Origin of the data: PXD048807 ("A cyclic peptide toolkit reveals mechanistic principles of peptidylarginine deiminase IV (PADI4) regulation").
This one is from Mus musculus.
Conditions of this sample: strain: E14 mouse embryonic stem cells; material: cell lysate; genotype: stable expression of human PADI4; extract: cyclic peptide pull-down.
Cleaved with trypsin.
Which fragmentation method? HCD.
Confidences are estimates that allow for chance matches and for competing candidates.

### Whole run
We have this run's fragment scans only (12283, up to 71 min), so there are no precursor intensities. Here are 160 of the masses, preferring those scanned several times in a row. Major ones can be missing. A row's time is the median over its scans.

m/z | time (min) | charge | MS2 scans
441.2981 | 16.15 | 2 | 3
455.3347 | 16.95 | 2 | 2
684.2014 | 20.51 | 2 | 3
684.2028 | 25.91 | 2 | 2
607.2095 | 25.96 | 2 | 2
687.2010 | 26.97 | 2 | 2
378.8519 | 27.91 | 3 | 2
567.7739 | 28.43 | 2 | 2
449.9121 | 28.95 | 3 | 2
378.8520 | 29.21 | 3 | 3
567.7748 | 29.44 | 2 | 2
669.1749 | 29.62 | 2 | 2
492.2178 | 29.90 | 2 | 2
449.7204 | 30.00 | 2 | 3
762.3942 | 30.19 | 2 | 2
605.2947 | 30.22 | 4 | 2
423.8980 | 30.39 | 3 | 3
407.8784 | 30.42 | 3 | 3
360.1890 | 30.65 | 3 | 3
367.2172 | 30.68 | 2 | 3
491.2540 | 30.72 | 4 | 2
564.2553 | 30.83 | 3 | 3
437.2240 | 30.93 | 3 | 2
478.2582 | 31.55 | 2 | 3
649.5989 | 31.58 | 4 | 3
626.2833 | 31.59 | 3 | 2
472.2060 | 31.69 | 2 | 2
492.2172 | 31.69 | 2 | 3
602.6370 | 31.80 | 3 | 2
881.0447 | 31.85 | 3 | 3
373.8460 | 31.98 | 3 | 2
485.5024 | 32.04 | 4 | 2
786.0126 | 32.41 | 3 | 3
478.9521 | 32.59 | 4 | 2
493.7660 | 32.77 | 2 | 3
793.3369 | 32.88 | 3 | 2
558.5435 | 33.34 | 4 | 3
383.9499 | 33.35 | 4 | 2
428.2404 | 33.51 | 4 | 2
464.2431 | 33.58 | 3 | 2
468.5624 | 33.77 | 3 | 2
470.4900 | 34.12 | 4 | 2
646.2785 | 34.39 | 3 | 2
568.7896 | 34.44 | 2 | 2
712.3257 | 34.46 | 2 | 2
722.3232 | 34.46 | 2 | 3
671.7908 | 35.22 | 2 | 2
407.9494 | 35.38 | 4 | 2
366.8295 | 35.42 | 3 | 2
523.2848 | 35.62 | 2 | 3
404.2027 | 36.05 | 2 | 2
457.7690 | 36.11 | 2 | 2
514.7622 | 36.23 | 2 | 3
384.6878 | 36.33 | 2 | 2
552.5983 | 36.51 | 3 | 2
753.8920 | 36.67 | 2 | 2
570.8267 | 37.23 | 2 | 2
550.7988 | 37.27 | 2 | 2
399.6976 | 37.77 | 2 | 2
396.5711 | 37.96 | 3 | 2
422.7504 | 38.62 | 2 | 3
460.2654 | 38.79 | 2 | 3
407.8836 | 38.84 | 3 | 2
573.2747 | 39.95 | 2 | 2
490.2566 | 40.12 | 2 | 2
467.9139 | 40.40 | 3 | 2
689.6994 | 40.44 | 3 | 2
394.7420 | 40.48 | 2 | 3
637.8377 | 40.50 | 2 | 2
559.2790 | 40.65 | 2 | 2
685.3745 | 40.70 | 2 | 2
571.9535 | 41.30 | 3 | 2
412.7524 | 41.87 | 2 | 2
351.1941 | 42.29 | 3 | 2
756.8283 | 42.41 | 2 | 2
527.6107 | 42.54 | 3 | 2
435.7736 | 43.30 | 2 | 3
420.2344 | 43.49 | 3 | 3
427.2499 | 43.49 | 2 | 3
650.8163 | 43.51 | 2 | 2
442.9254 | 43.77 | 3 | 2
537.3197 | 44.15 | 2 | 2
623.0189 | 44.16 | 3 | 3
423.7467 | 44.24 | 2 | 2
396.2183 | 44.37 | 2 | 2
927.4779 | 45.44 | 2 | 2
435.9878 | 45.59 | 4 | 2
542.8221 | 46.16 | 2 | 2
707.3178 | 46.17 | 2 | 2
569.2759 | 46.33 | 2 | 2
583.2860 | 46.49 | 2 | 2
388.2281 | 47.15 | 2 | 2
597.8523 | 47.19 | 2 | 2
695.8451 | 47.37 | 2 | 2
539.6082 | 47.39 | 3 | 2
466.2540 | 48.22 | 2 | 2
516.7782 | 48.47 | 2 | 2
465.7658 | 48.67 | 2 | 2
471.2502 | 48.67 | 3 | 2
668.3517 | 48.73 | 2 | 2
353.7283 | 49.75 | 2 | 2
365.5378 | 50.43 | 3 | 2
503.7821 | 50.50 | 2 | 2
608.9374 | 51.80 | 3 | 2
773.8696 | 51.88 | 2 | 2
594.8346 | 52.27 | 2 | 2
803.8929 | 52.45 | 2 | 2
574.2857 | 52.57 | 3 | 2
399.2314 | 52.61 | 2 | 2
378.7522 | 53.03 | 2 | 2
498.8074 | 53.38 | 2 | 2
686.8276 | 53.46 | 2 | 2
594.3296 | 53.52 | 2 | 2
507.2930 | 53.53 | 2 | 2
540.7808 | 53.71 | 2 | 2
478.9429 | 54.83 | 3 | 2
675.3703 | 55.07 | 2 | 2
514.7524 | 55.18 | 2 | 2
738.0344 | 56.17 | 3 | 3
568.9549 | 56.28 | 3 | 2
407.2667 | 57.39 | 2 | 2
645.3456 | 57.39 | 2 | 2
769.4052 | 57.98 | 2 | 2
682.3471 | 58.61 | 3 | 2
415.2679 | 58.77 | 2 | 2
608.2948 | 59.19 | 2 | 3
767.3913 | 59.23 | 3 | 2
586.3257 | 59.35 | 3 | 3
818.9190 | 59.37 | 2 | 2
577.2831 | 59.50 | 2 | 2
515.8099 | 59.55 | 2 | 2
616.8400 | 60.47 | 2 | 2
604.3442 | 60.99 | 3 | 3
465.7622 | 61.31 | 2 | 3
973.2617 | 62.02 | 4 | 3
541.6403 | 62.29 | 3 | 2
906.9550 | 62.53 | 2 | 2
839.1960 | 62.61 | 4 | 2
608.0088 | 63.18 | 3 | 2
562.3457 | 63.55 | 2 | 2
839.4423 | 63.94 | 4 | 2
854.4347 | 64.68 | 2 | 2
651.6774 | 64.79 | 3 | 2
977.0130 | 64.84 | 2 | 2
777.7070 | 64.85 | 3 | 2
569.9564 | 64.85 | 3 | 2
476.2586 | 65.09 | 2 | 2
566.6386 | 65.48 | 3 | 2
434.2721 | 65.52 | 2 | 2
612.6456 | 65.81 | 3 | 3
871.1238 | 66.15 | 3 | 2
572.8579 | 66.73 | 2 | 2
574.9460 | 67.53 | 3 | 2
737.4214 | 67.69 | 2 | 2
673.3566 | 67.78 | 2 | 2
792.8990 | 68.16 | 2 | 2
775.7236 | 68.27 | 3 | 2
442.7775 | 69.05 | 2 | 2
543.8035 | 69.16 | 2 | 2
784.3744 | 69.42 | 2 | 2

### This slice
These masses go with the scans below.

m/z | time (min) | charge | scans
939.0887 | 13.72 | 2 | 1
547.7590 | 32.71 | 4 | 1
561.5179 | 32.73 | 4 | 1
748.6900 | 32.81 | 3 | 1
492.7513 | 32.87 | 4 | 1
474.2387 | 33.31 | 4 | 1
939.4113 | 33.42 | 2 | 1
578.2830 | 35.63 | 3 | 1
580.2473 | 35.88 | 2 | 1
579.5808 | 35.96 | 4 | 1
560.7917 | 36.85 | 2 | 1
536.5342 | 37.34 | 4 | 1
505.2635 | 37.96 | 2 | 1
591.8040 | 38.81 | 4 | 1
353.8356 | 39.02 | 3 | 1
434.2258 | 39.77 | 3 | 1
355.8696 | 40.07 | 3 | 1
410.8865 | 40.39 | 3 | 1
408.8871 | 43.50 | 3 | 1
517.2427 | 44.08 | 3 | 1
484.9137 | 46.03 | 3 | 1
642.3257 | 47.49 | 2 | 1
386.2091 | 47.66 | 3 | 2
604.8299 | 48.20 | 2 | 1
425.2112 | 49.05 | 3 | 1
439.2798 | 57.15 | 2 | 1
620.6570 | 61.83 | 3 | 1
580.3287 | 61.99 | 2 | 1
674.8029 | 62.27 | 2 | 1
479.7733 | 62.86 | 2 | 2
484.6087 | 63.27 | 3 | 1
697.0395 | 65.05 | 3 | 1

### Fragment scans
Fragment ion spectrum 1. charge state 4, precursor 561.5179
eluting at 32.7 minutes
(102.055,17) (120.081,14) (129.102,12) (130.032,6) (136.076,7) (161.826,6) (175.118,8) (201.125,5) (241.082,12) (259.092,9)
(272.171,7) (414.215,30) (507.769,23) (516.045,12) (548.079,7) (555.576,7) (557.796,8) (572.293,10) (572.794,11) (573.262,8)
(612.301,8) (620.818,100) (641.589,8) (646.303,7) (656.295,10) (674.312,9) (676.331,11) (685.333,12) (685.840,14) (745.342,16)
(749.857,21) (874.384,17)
Ions assigned:
175.118: y1
272.171: y2
507.769: y8^2
572.293: y9^2
620.818: y10^2
414.215: y10^3
685.333: y11^2
749.857: y12^2
573.262: b5
674.312: b6
745.342: b7
874.384: b8
612.301: y10-NH3^2
676.331: y11-H2O^2
656.295: b6-H2O
201.125: internal VT
241.082: internal EE-H2O
259.092: internal EE
102.055: immonium E
572.794: y9^2+i
685.840: y11^2+i
Peptide: DRTEATAEEPEEREQVTPR (firm, 99%)

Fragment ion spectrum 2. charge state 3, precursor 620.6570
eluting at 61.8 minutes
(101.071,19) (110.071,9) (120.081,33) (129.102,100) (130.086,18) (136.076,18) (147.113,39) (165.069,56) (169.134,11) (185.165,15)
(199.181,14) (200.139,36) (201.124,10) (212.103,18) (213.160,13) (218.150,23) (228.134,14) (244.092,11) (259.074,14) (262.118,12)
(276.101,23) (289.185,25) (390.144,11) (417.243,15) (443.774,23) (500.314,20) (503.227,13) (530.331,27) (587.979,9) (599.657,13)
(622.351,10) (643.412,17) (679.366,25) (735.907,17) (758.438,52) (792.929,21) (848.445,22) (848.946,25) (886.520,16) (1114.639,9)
Ions assigned:
147.113: y1
218.150: y2
289.185: y3
417.243: y4
530.331: y5
643.412: y6
758.438: y7
886.520: y8
443.774: y8^2
500.314: y9^2
1114.639: y10
622.351: y11^2
679.366: y12^2
735.907: y13^2
792.929: y14^2
276.101: b2
390.144: b3
503.227: b4
129.102: y1-H2O
130.086: y1-NH3
200.139: y2-H2O
201.124: y2-NH3
848.445: y15-NH3^2
212.103: b2-CH4SO
259.074: b2-NH3
228.134: internal NI
244.092: internal NE
101.071: immonium Q
848.946: y15-NH3^2+i
Peptide: M[Oxidation]QNINEDLKDILQAAK (firm, 99%)

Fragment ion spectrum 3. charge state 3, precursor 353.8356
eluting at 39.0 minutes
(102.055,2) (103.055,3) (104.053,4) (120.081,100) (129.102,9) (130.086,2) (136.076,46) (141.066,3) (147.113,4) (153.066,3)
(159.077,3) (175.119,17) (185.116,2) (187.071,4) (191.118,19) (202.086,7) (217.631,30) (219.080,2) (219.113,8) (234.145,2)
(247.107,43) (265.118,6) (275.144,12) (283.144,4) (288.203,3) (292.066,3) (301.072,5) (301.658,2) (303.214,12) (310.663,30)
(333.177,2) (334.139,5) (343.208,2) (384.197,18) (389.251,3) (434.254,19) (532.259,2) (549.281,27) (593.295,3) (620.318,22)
Ions assigned:
175.119: y1
303.214: y2
434.254: y3
217.631: y3^2
549.281: y4
275.144: y4^2
620.318: y5
310.663: y5^2
384.197: y6^2
532.259: y4-NH3
301.658: y5-H2O^2
102.055: a1
265.118: a2
159.077: internal AD-CO
187.071: internal AD
191.118: internal FA-CO
219.113: internal FA
334.139: internal FAD
104.053: immonium M
120.081: immonium F
136.076: immonium Y
Peptide: EYFADMKR (firm, 99%)

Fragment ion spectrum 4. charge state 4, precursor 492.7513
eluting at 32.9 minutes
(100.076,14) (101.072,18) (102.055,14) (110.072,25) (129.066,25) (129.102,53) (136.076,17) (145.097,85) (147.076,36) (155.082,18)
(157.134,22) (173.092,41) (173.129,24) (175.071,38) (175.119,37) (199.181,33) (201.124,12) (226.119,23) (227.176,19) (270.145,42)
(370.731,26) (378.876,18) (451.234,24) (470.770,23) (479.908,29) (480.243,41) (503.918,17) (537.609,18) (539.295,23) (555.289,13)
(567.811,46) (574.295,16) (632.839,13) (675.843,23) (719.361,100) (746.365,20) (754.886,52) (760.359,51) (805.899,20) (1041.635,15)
Ions assigned:
175.119: y1
370.731: y6^2
470.770: y8^2
539.295: y9^2
567.811: y10^2
378.876: y10^3
675.843: y12^2
719.361: y13^2
479.908: y13^3
754.886: y14^2
175.071: b2
746.365: y14-NH3^2
270.145: b3-H2O
147.076: a2
145.097: internal AT-CO
155.082: internal AT-H2O
173.092: internal AT
173.129: internal SL-CO
201.124: internal SL
102.055: immonium E
110.072: immonium H
480.243: y13^3+i
Peptide: SSLATASSEGHAEPVVNRR (firm, 99%)

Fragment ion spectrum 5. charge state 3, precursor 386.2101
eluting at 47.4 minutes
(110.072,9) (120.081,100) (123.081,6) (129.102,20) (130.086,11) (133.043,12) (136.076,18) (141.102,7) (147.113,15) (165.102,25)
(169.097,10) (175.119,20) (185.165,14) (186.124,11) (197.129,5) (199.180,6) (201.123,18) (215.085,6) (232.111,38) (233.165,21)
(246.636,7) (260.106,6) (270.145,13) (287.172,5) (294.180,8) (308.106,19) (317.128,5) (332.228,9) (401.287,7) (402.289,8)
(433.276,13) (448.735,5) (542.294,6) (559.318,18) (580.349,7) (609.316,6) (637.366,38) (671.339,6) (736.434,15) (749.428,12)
Ions assigned:
175.119: y1
736.434: y6
448.735: y7^2
233.165: a2
120.081: immonium F
133.043: immonium C(cam)
Peptide: IFC[Carbamidomethyl]FILSTR (good, 90%)

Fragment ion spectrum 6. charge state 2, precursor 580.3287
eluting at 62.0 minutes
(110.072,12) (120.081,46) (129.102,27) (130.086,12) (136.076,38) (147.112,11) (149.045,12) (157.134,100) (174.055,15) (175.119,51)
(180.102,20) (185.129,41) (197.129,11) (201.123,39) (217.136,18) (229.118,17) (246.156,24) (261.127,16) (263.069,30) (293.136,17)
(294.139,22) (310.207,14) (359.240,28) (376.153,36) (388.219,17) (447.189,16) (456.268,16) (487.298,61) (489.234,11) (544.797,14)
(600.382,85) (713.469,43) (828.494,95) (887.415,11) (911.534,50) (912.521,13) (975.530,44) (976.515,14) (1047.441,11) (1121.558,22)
Ions assigned:
175.119: y1
246.156: y2
359.240: y3
487.298: y4
600.382: y5
713.469: y6
828.494: y7
975.530: y8
185.129: b2
447.189: b4
911.534: y8-CH4SO
157.134: a2
201.123: internal DL-CO
229.118: internal DL
261.127: internal LM[Oxidation]
263.069: internal M[Oxidation]D
376.153: internal LM[Oxidation]D
Peptide: ALM[Oxidation]DLLQLAR (firm, 99%)

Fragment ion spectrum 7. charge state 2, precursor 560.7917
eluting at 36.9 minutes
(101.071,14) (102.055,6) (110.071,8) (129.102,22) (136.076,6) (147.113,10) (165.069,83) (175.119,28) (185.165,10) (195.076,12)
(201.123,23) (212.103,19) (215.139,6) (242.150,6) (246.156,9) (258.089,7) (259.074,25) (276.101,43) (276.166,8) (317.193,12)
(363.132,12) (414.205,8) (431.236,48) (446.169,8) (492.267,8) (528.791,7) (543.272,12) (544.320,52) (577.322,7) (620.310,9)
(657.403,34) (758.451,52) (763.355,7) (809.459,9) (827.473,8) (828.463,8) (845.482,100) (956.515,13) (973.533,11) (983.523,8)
Ions assigned:
175.119: y1
246.156: y2
317.193: y3
431.236: y4
544.320: y5
657.403: y6
758.451: y7
845.482: y8
973.533: y9
276.101: b2
363.132: b3
414.205: y4-NH3
827.473: y8-H2O
828.463: y8-NH3
956.515: y9-NH3
212.103: b2-CH4SO
258.089: b2-H2O
259.074: b2-NH3
446.169: b4-H2O
528.791: precursor-CH4SO^2
215.139: internal TL
101.071: immonium Q
Peptide: M[Oxidation]QSTLINAAR (firm, 99%)

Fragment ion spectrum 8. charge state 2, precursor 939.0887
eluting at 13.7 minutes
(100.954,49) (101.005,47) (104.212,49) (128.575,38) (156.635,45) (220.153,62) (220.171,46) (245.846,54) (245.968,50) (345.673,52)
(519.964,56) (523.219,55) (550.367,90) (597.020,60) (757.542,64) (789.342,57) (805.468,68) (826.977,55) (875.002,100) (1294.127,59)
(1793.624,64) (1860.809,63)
Ions assigned: -
Peptide: unknown

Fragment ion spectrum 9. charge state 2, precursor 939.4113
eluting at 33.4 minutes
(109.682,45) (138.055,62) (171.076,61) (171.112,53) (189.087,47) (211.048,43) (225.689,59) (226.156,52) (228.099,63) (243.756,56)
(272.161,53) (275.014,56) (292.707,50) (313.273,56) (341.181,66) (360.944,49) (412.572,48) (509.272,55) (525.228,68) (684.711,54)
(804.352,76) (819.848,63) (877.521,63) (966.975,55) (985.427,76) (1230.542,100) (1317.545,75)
Ions assigned:
509.272: y4
985.427: y8
1230.542: y11
171.112: b2
272.161: b3
341.181: b4-H2O
Peptide: LGTSSDSGSTNTM[Oxidation]NTNFK (good, 90%)

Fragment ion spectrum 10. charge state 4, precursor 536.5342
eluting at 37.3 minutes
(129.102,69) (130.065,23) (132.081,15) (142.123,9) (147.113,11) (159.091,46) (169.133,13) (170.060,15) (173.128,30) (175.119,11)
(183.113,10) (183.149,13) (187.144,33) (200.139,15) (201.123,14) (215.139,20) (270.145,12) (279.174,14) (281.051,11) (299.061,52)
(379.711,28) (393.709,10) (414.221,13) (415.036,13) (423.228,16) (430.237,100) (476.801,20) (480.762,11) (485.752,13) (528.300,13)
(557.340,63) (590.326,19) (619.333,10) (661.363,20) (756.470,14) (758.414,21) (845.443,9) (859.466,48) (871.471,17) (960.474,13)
Ions assigned:
175.119: y1
557.340: y5
279.174: y5^2
756.470: y7
476.801: y9^2
619.333: y18^3
159.091: immonium W
Peptide: WTGETNDKSTAPVAKPLATR (good, 90%)

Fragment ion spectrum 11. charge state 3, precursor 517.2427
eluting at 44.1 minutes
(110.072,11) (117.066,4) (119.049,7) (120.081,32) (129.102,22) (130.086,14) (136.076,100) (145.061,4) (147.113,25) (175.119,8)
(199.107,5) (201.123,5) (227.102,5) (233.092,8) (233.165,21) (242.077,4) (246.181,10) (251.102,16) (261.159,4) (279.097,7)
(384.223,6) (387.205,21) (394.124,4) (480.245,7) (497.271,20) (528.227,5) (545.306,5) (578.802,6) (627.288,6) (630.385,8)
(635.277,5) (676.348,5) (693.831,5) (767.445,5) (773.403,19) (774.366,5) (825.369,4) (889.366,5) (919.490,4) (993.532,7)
Ions assigned:
147.113: y1
246.181: y2
630.385: y6
767.445: y7
384.223: y7^2
993.532: y9
497.271: y9^2
578.802: y10^2
693.831: y12^2
279.097: b2
394.124: b3
129.102: y1-H2O
130.086: y1-NH3
251.102: a2
199.107: internal PE-CO
227.102: internal PE
635.277: internal PEHGVD
110.072: immonium H
136.076: immonium Y
Peptide: YDDYPEHGVDIVK (firm, 99%)

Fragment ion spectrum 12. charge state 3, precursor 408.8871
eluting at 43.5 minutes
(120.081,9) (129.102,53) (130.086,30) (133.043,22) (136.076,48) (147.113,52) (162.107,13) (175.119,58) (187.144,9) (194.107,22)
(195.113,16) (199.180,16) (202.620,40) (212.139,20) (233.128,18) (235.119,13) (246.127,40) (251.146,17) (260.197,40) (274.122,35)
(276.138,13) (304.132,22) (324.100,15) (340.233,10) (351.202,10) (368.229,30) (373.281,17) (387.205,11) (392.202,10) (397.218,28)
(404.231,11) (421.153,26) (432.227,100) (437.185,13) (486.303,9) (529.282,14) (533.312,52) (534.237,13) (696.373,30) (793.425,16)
Ions assigned:
147.113: y1
260.197: y2
373.281: y3
187.144: y3^2
533.312: y4
696.373: y5
793.425: y6
397.218: y6^2
276.138: b2
432.227: b4
529.282: b5
129.102: y1-H2O
130.086: y1-NH3
212.139: b2-CH4SO
368.229: b4-CH4SO
404.231: a4
246.127: internal C[Carbamidomethyl]I-CO
274.122: internal C[Carbamidomethyl]I
304.132: internal M[Oxidation]GV
324.100: internal YC[Carbamidomethyl]
387.205: internal C[Carbamidomethyl]II
421.153: internal PYC[Carbamidomethyl]
437.185: internal YC[Carbamidomethyl]I
534.237: internal PYC[Carbamidomethyl]I
133.043: immonium C(cam)
136.076: immonium Y
Peptide: KM[Oxidation]GVPYC[Carbamidomethyl]IIK (firm, 99%)

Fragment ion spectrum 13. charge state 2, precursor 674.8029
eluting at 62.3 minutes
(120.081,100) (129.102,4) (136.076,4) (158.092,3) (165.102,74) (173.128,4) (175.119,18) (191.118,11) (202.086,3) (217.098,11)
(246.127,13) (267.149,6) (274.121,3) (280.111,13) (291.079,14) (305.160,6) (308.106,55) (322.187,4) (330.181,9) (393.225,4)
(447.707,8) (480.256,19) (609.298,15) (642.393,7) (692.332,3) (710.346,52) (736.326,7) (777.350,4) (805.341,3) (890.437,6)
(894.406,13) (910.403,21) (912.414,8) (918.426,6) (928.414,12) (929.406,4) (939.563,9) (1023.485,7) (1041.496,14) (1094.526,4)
Ions assigned:
175.119: y1
322.187: y2
393.225: y3
480.256: y4
609.298: y5
710.346: y6
928.414: y7
1041.496: y8
308.106: b2
158.092: y1-NH3
305.160: y2-NH3
692.332: y6-H2O
910.403: y7-H2O
1023.485: y8-H2O
280.111: a2
246.127: internal C[Carbamidomethyl]I-CO
274.121: internal C[Carbamidomethyl]I
120.081: immonium F
Peptide: FC[Carbamidomethyl]IW[Dioxidation]TESAFR (good, 90%)

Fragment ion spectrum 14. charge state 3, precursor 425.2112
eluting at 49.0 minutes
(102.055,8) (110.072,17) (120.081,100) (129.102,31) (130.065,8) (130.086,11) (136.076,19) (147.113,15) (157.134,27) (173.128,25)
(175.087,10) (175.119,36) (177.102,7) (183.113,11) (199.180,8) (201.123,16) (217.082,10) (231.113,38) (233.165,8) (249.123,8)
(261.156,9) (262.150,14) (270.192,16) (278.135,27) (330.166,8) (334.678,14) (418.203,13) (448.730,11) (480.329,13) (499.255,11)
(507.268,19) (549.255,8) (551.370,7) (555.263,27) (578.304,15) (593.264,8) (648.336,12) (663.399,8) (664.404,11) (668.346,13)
Ions assigned:
175.119: y1
418.203: y3
555.263: y4
278.135: y4^2
668.346: y5
334.678: y5^2
448.730: y7^2
499.255: y8^2
102.055: a1
249.123: a2
217.082: internal TD
330.166: internal TDL
110.072: immonium H
120.081: immonium F
Peptide: EFTDLLHQDR (firm, 99%)

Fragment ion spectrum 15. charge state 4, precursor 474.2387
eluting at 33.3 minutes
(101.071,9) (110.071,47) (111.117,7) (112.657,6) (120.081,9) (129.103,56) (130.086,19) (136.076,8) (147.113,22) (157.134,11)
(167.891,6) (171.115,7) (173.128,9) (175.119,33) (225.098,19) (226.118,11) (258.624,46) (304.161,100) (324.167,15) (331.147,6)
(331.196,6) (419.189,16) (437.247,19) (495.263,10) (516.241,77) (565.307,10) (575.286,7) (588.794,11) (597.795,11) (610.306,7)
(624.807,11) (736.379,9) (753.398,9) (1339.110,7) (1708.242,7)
Ions assigned:
175.119: y1
304.161: y2
419.189: y3
516.241: y4
258.624: y4^2
225.098: b2
324.167: b3
437.247: b4
565.307: b5
736.379: b7
597.795: b11^2
588.794: b11-H2O^2
624.807: b12-NH3^2
101.071: immonium Q
110.071: immonium H
Peptide: HSVIQNGKENSAIPDER (firm, 99%)

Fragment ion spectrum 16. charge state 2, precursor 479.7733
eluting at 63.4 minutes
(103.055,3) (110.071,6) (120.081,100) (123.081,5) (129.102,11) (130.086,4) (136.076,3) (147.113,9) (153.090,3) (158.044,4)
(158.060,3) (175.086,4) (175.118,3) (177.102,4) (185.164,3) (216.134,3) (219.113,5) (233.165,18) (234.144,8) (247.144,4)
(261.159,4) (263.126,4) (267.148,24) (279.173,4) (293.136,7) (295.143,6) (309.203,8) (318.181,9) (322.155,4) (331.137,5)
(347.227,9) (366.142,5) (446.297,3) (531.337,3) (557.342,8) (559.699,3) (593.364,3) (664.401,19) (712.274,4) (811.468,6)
Ions assigned:
147.113: y1
234.144: y2
347.227: y3
446.297: y4
593.364: y5
664.401: y6
811.468: y7
295.143: b2
129.102: y1-H2O
130.086: y1-NH3
216.134: y2-H2O
267.148: a2
219.113: internal FA
247.144: internal FV
318.181: internal AFV
120.081: immonium F
Peptide: FFAFVLSK (firm, 99%)

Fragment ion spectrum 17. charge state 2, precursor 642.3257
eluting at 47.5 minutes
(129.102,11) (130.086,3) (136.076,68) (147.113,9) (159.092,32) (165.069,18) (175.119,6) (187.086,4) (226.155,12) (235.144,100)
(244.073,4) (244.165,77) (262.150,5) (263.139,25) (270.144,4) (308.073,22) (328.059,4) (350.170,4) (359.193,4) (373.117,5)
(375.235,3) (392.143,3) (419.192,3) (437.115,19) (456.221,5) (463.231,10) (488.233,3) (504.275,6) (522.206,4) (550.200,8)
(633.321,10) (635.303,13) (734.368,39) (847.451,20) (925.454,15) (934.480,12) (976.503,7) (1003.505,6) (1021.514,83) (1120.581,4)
Ions assigned:
175.119: y1
262.150: y2
375.235: y3
504.275: y4
633.321: y5
734.368: y6
847.451: y7
934.480: y8
1021.514: y9
1120.581: y10
263.139: b2
350.170: b3
1003.505: y9-H2O
419.192: b4-H2O
235.144: a2
136.076: immonium Y
Peptide: YVSSLTEEISR (firm, 99%)

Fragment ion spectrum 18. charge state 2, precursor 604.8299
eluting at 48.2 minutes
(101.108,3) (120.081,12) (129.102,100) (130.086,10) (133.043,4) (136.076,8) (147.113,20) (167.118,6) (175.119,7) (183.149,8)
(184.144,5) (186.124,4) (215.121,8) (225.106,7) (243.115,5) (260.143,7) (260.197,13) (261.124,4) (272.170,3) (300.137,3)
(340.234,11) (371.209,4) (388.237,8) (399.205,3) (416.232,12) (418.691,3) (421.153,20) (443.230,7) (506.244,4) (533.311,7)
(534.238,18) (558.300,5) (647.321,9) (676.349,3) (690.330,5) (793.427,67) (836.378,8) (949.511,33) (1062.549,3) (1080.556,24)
Against scan 12, the neutral mass is about 15.99 Da lighter. The peaks in common include that scan's y1, y2, y4 and y6. Moved by the same mass: that scan's b2 to 260.143, b4 to 416.232.
Ions assigned:
147.113: y1
260.197: y2
533.311: y4
793.427: y6
949.511: y8
1080.556: y9
260.143: b2
416.232: b4
676.349: b6
836.378: b7
418.691: b7^2
1062.549: b9
129.102: y1-H2O
130.086: y1-NH3
243.115: b2-NH3
300.137: b3-NH3
399.205: b4-NH3
101.108: a1
388.237: a4
261.124: internal PY
421.153: internal PYC[Carbamidomethyl]
534.238: internal PYC[Carbamidomethyl]I
647.321: internal PYC[Carbamidomethyl]II
133.043: immonium C(cam)
136.076: immonium Y
Peptide: KMGVPYC[Carbamidomethyl]IIK (firm, 99%)

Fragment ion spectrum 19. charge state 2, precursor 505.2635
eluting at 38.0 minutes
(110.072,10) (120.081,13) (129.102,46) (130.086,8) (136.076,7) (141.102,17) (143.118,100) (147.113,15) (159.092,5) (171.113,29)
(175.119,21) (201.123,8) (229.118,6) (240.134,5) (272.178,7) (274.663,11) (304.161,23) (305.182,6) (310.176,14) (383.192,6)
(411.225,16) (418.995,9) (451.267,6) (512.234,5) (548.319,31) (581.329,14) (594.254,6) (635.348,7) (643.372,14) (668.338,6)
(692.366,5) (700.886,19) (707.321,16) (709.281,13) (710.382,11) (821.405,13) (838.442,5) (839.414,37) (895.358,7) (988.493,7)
Ions assigned:
147.113: y1
310.176: y2
411.225: y3
581.329: y5
839.414: y7
171.113: b2
129.102: y1-H2O
130.086: y1-NH3
692.366: y6-H2O
821.405: y7-H2O
143.118: a2
201.123: internal VE-CO
229.118: internal VE
136.076: immonium Y
Peptide: AVEEGLTYK (firm, 99%)

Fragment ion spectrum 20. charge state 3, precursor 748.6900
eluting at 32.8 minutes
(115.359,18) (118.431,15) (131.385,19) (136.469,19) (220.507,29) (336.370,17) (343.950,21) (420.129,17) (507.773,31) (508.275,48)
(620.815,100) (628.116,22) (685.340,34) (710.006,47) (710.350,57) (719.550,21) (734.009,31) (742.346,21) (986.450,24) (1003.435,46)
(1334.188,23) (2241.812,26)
Ions assigned:
507.773: y8^2
620.815: y10^2
685.340: y11^2
1003.435: b9
986.450: b17^2
508.275: y8^2+i
Peptide: DRTEATAEEPEEREQVTPR isolated at M+1 (tentative, 60%) or something unlisted (tentative, 40%)

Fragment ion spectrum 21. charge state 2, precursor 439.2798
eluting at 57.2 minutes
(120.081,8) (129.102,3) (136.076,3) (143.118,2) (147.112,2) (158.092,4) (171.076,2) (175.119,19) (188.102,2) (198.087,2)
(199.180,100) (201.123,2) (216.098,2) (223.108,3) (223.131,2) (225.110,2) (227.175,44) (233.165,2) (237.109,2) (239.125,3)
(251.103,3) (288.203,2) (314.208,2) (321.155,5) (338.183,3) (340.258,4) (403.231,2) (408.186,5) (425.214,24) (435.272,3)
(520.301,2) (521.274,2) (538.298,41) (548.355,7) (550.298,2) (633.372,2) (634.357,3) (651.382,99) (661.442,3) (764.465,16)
Ions assigned:
175.119: y1
338.183: y2
425.214: y3
538.298: y4
651.382: y5
764.465: y6
227.175: b2
340.258: b3
158.092: y1-NH3
321.155: y2-NH3
408.186: y3-NH3
521.274: y4-NH3
633.372: y5-H2O
634.357: y5-NH3
199.180: a2
201.123: internal LS
223.108: internal SY-CO
251.103: internal SY
314.208: internal LLS
136.076: immonium Y
Peptide: LLLLSYR (firm, 99%)

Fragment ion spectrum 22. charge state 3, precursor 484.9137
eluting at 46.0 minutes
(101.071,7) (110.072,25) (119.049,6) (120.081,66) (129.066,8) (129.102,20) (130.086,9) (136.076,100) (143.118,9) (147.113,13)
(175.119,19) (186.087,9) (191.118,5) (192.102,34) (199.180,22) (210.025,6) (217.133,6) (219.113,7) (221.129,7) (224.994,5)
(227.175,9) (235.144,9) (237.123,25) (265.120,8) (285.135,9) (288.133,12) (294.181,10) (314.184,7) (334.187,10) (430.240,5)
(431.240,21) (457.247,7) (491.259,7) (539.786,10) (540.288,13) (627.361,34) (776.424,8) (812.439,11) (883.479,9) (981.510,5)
Ions assigned:
147.113: y1
294.181: y2
431.240: y3
627.361: y5
314.184: y5^2
812.439: y7
883.479: y8
265.120: b2
129.102: y1-H2O
130.086: y1-NH3
237.123: a2
129.066: internal AG
186.087: internal GQ
191.118: internal FA-CO
219.113: internal FA
285.135: internal HF
334.187: internal PVH
101.071: immonium Q
110.072: immonium H
120.081: immonium F
136.076: immonium Y
Peptide: YTGTFAGQPVHFK (firm, 99%)

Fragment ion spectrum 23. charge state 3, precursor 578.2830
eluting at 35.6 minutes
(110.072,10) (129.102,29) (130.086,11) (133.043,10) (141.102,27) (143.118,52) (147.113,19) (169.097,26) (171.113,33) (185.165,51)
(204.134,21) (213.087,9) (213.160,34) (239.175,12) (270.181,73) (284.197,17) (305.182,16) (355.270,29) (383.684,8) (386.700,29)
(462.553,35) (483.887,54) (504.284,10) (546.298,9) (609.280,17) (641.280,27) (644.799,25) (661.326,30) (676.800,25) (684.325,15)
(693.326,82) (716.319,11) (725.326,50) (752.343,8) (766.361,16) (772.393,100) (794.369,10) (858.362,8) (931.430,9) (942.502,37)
Ions assigned:
147.113: y1
204.134: y2
305.182: y3
858.362: y8
641.280: y12^2
676.800: y13^2
725.326: y14^2
483.887: y14^3
171.113: b2
284.197: b3
129.102: y1-H2O
130.086: y1-NH3
794.369: y8-CH4SO
931.430: y9-CH4SO
609.280: y12-CH4SO^2
644.799: y13-CH4SO^2
693.326: y14-CH4SO^2
716.319: y14-H2O^2
143.118: a2
110.072: immonium H
Peptide: GLIPAGTQHSM[Oxidation]M[Oxidation]ATTGK (firm, 99%)

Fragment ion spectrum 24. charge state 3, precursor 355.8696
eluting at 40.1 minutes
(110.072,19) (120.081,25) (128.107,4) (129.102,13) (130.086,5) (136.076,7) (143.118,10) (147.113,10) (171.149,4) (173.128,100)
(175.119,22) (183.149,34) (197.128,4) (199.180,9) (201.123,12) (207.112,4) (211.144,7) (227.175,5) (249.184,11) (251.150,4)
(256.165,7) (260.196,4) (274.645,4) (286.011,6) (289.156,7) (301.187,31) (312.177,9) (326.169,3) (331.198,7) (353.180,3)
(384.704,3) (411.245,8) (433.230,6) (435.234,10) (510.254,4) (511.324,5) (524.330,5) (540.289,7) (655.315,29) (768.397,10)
Ions assigned:
175.119: y1
312.177: y2
411.245: y3
524.330: y4
331.198: y5^2
143.118: a2
110.072: immonium H
120.081: immonium F
Peptide: AVSFHLVHR (firm, 99%)

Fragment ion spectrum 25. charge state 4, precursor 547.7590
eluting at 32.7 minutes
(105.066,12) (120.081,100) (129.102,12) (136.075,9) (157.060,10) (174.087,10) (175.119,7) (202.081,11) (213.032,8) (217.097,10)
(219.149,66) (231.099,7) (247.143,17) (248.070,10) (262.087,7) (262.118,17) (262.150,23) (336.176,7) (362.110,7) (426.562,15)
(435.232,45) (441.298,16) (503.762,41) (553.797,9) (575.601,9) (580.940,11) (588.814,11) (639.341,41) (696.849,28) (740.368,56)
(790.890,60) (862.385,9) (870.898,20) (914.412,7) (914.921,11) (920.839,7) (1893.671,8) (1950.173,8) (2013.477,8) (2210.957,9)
Ions assigned:
175.119: y1
262.150: y2
435.232: y7^2
503.762: y8^2
336.176: y8^3
588.814: y10^2
639.341: y11^2
426.562: y11^3
696.849: y12^2
740.368: y13^2
790.890: y14^2
870.898: y15^2
580.940: y15^3
914.412: y16^2
247.143: b2
862.385: y15-NH3^2
219.149: a2
174.087: internal NS-CO
202.081: internal NS
248.070: internal SC[Carbamidomethyl]
262.087: internal C[Carbamidomethyl]T
262.118: internal FN
362.110: internal NSC[Carbamidomethyl]
120.081: immonium F
914.921: y16^2+i
Peptide: VFNSC[Carbamidomethyl]TSDTAVHPRPQESR (firm, 99%)

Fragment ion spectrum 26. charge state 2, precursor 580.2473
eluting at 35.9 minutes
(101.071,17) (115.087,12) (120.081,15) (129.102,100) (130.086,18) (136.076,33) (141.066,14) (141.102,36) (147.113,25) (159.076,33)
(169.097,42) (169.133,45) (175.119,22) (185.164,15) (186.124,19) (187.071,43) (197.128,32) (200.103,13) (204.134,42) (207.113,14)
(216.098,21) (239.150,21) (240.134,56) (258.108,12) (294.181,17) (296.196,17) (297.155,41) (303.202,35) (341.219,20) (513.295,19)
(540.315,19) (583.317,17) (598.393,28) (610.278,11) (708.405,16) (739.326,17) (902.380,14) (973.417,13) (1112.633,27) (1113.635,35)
Ions assigned:
147.113: y1
294.181: y2
610.278: y5
739.326: y6
902.380: y7
973.417: y8
187.071: b2
258.108: b3
129.102: y1-H2O
130.086: y1-NH3
159.076: a2
120.081: immonium F
136.076: immonium Y
Peptide: GEAYENSDFK (firm, 99%)
Apparently also in the isolation window: SQKPVPAAPAQKPGTSTAPVVVGK, charge 4, m/z 579.58; its peaks: y2 204.134, b2 216.098, y3 303.202, b5 540.315, y6 598.393, b7 708.405, y12 1112.633

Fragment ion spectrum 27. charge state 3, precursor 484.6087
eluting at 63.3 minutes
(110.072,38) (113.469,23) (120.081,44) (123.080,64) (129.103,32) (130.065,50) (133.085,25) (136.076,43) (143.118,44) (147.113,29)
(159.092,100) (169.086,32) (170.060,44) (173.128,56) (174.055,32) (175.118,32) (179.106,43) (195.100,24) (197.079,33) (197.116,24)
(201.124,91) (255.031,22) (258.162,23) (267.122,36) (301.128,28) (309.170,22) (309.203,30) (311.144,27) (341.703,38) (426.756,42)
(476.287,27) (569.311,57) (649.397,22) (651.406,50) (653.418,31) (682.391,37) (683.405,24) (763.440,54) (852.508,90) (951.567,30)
Ions assigned:
175.118: y1
569.311: y5
682.391: y6
341.703: y6^2
852.508: y8
426.756: y8^2
951.567: y9
476.287: y9^2
201.124: b2
173.128: a2
110.072: immonium H
159.092: immonium W
Peptide: LSNWVGILSHGLR (firm, 99%)

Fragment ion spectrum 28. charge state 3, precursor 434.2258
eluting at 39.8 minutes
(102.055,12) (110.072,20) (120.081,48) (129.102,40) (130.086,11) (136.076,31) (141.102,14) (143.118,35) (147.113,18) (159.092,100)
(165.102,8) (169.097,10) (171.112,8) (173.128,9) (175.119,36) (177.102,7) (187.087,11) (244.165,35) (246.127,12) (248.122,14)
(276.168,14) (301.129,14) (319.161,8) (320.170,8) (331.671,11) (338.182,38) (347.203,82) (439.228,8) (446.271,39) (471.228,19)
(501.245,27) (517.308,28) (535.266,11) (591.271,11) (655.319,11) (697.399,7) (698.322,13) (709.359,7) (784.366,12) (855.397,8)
Ions assigned:
175.119: y1
276.168: y2
347.203: y3
446.271: y4
517.308: y5
338.182: b3
501.245: b4
655.319: b6
784.366: b7
855.397: b8
165.102: y3-H2O^2
320.170: b3-H2O
319.161: b6-H2O^2
173.128: a2
143.118: internal AV-CO
171.112: internal AV
301.129: internal HY
102.055: immonium E
110.072: immonium H
136.076: immonium Y
Peptide: SIHYPGEAVATR (firm, 99%)

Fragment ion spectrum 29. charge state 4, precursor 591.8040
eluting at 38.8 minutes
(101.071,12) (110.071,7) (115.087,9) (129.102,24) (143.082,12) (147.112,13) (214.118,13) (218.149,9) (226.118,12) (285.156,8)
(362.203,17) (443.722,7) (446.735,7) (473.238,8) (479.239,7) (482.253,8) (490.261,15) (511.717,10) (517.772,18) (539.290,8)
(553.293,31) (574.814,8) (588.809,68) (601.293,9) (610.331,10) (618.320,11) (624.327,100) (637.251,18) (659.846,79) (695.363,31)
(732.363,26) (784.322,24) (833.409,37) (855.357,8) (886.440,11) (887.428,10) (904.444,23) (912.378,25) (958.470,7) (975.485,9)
Ions assigned:
147.112: y1
218.149: y2
362.203: y4
490.261: y5
618.320: y6
732.363: y7
833.409: y8
904.444: y9
975.485: y10
446.735: b8^2
482.253: b9^2
517.772: b10^2
553.293: b11^2
588.809: b12^2
624.327: b13^2
659.846: b14^2
695.363: b15^2
129.102: y1-H2O
473.238: y5-NH3
601.293: y6-NH3
886.440: y9-H2O
887.428: y9-NH3
443.722: y9-H2O^2
479.239: y10-H2O^2
226.118: b2-H2O
115.087: internal AA-CO
143.082: internal AA
214.118: internal AAA
285.156: internal AAAA
101.071: immonium Q
110.071: immonium H
Peptide: DKLAQQHAAAAAAAAAATNQQGSAK (firm, 99%)

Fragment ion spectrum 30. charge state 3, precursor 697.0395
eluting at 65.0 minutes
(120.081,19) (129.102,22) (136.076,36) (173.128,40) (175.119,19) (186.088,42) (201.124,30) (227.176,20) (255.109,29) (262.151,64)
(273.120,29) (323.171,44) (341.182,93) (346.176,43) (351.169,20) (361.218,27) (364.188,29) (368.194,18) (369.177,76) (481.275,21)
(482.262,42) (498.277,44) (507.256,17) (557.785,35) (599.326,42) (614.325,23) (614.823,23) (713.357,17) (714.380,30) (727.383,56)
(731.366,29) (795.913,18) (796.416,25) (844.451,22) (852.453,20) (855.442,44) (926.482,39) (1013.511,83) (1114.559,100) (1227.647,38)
Ions assigned:
175.119: y1
262.151: y2
361.218: y3
498.277: y4
599.326: y5
727.383: y6
855.442: y7
926.482: y8
1013.511: y9
507.256: y9^2
1114.559: y10
557.785: y10^2
1227.647: y11
614.325: y11^2
714.380: y13^2
795.913: y14^2
852.453: y15^2
186.088: b2
273.120: b3
255.109: b3-H2O
368.194: b4-H2O
369.177: b4-NH3
481.275: b5-H2O
482.262: b5-NH3
731.366: b7-H2O
844.451: b8-H2O
173.128: internal SI-CO
201.124: internal SI
227.176: internal IL
346.176: internal LYS-H2O
364.188: internal LYS
136.076: immonium Y
614.823: y11^2+i
796.416: y14^2+i
Peptide: QGSILYSLLTSAQQTHVSR (firm, 99%)

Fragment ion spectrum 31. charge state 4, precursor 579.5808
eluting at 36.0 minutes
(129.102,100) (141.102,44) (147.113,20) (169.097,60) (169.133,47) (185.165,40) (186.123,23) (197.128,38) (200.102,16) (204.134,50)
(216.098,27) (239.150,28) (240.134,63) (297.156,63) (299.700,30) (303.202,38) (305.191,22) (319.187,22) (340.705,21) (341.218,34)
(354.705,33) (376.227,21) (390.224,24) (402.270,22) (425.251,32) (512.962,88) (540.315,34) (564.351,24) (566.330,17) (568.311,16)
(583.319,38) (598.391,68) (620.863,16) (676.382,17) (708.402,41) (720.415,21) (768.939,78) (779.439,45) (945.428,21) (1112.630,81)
Ions assigned:
147.113: y1
204.134: y2
303.202: y3
402.270: y4
598.391: y6
299.700: y6^2
1112.630: y12
620.863: y13^2
720.415: y15^2
768.939: y16^2
512.962: y16^3
216.098: b2
540.315: b5
319.187: b6^2
708.402: b7
354.705: b7^2
779.439: b8
390.224: b8^2
129.102: y1-H2O
186.123: y2-H2O
676.382: y14-NH3^2
141.102: internal PA-CO
169.097: internal PA
169.133: internal PV-CO
197.128: internal PV
200.102: internal AQ
240.134: internal PAA
297.156: internal PAQ
425.251: internal PAQK
Peptide: SQKPVPAAPAQKPGTSTAPVVVGK (firm, 99%)

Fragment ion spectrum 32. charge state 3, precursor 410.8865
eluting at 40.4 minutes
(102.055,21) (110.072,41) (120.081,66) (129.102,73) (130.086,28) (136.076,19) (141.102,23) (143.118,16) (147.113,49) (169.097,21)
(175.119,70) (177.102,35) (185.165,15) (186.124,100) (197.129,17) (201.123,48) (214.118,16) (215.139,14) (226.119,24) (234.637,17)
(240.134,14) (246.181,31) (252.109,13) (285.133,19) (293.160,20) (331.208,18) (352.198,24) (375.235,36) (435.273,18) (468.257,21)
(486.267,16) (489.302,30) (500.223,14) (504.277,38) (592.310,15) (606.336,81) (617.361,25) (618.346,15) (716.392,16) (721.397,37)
Ions assigned:
147.113: y1
246.181: y2
489.302: y5
618.346: y6
500.223: b4
129.102: y1-H2O
130.086: y1-NH3
102.055: immonium E
110.072: immonium H
120.081: immonium F
Peptide: TFHNLEGSVVK (firm, 99%)

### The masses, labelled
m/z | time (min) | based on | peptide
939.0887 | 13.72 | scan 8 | unknown
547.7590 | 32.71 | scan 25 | VFNSC[Carbamidomethyl]TSDTAVHPRPQESR
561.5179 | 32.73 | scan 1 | DRTEATAEEPEEREQVTPR
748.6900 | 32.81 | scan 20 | DRTEATAEEPEEREQVTPR isolated at M+1 (uncertain)
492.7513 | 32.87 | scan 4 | SSLATASSEGHAEPVVNRR
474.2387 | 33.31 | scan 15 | HSVIQNGKENSAIPDER
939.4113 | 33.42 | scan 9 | LGTSSDSGSTNTM[Oxidation]NTNFK
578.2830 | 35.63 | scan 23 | GLIPAGTQHSM[Oxidation]M[Oxidation]ATTGK
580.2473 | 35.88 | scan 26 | GEAYENSDFK
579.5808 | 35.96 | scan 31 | SQKPVPAAPAQKPGTSTAPVVVGK
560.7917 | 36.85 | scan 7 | M[Oxidation]QSTLINAAR
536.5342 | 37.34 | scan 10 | WTGETNDKSTAPVAKPLATR
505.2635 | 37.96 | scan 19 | AVEEGLTYK
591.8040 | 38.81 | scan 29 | DKLAQQHAAAAAAAAAATNQQGSAK
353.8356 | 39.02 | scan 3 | EYFADMKR
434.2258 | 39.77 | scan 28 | SIHYPGEAVATR
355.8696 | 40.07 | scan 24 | AVSFHLVHR
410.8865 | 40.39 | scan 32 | TFHNLEGSVVK
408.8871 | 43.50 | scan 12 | KM[Oxidation]GVPYC[Carbamidomethyl]IIK
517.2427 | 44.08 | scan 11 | YDDYPEHGVDIVK
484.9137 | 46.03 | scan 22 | YTGTFAGQPVHFK
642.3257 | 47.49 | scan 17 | YVSSLTEEISR
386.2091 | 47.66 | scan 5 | IFC[Carbamidomethyl]FILSTR
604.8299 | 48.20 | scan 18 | KMGVPYC[Carbamidomethyl]IIK
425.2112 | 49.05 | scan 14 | EFTDLLHQDR
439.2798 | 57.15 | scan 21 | LLLLSYR
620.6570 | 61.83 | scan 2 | M[Oxidation]QNINEDLKDILQAAK
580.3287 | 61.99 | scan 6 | ALM[Oxidation]DLLQLAR
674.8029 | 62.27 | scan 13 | FC[Carbamidomethyl]IW[Dioxidation]TESAFR
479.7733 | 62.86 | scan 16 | FFAFVLSK
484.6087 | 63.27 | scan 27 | LSNWVGILSHGLR
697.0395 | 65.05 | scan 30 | QGSILYSLLTSAQQTHVSR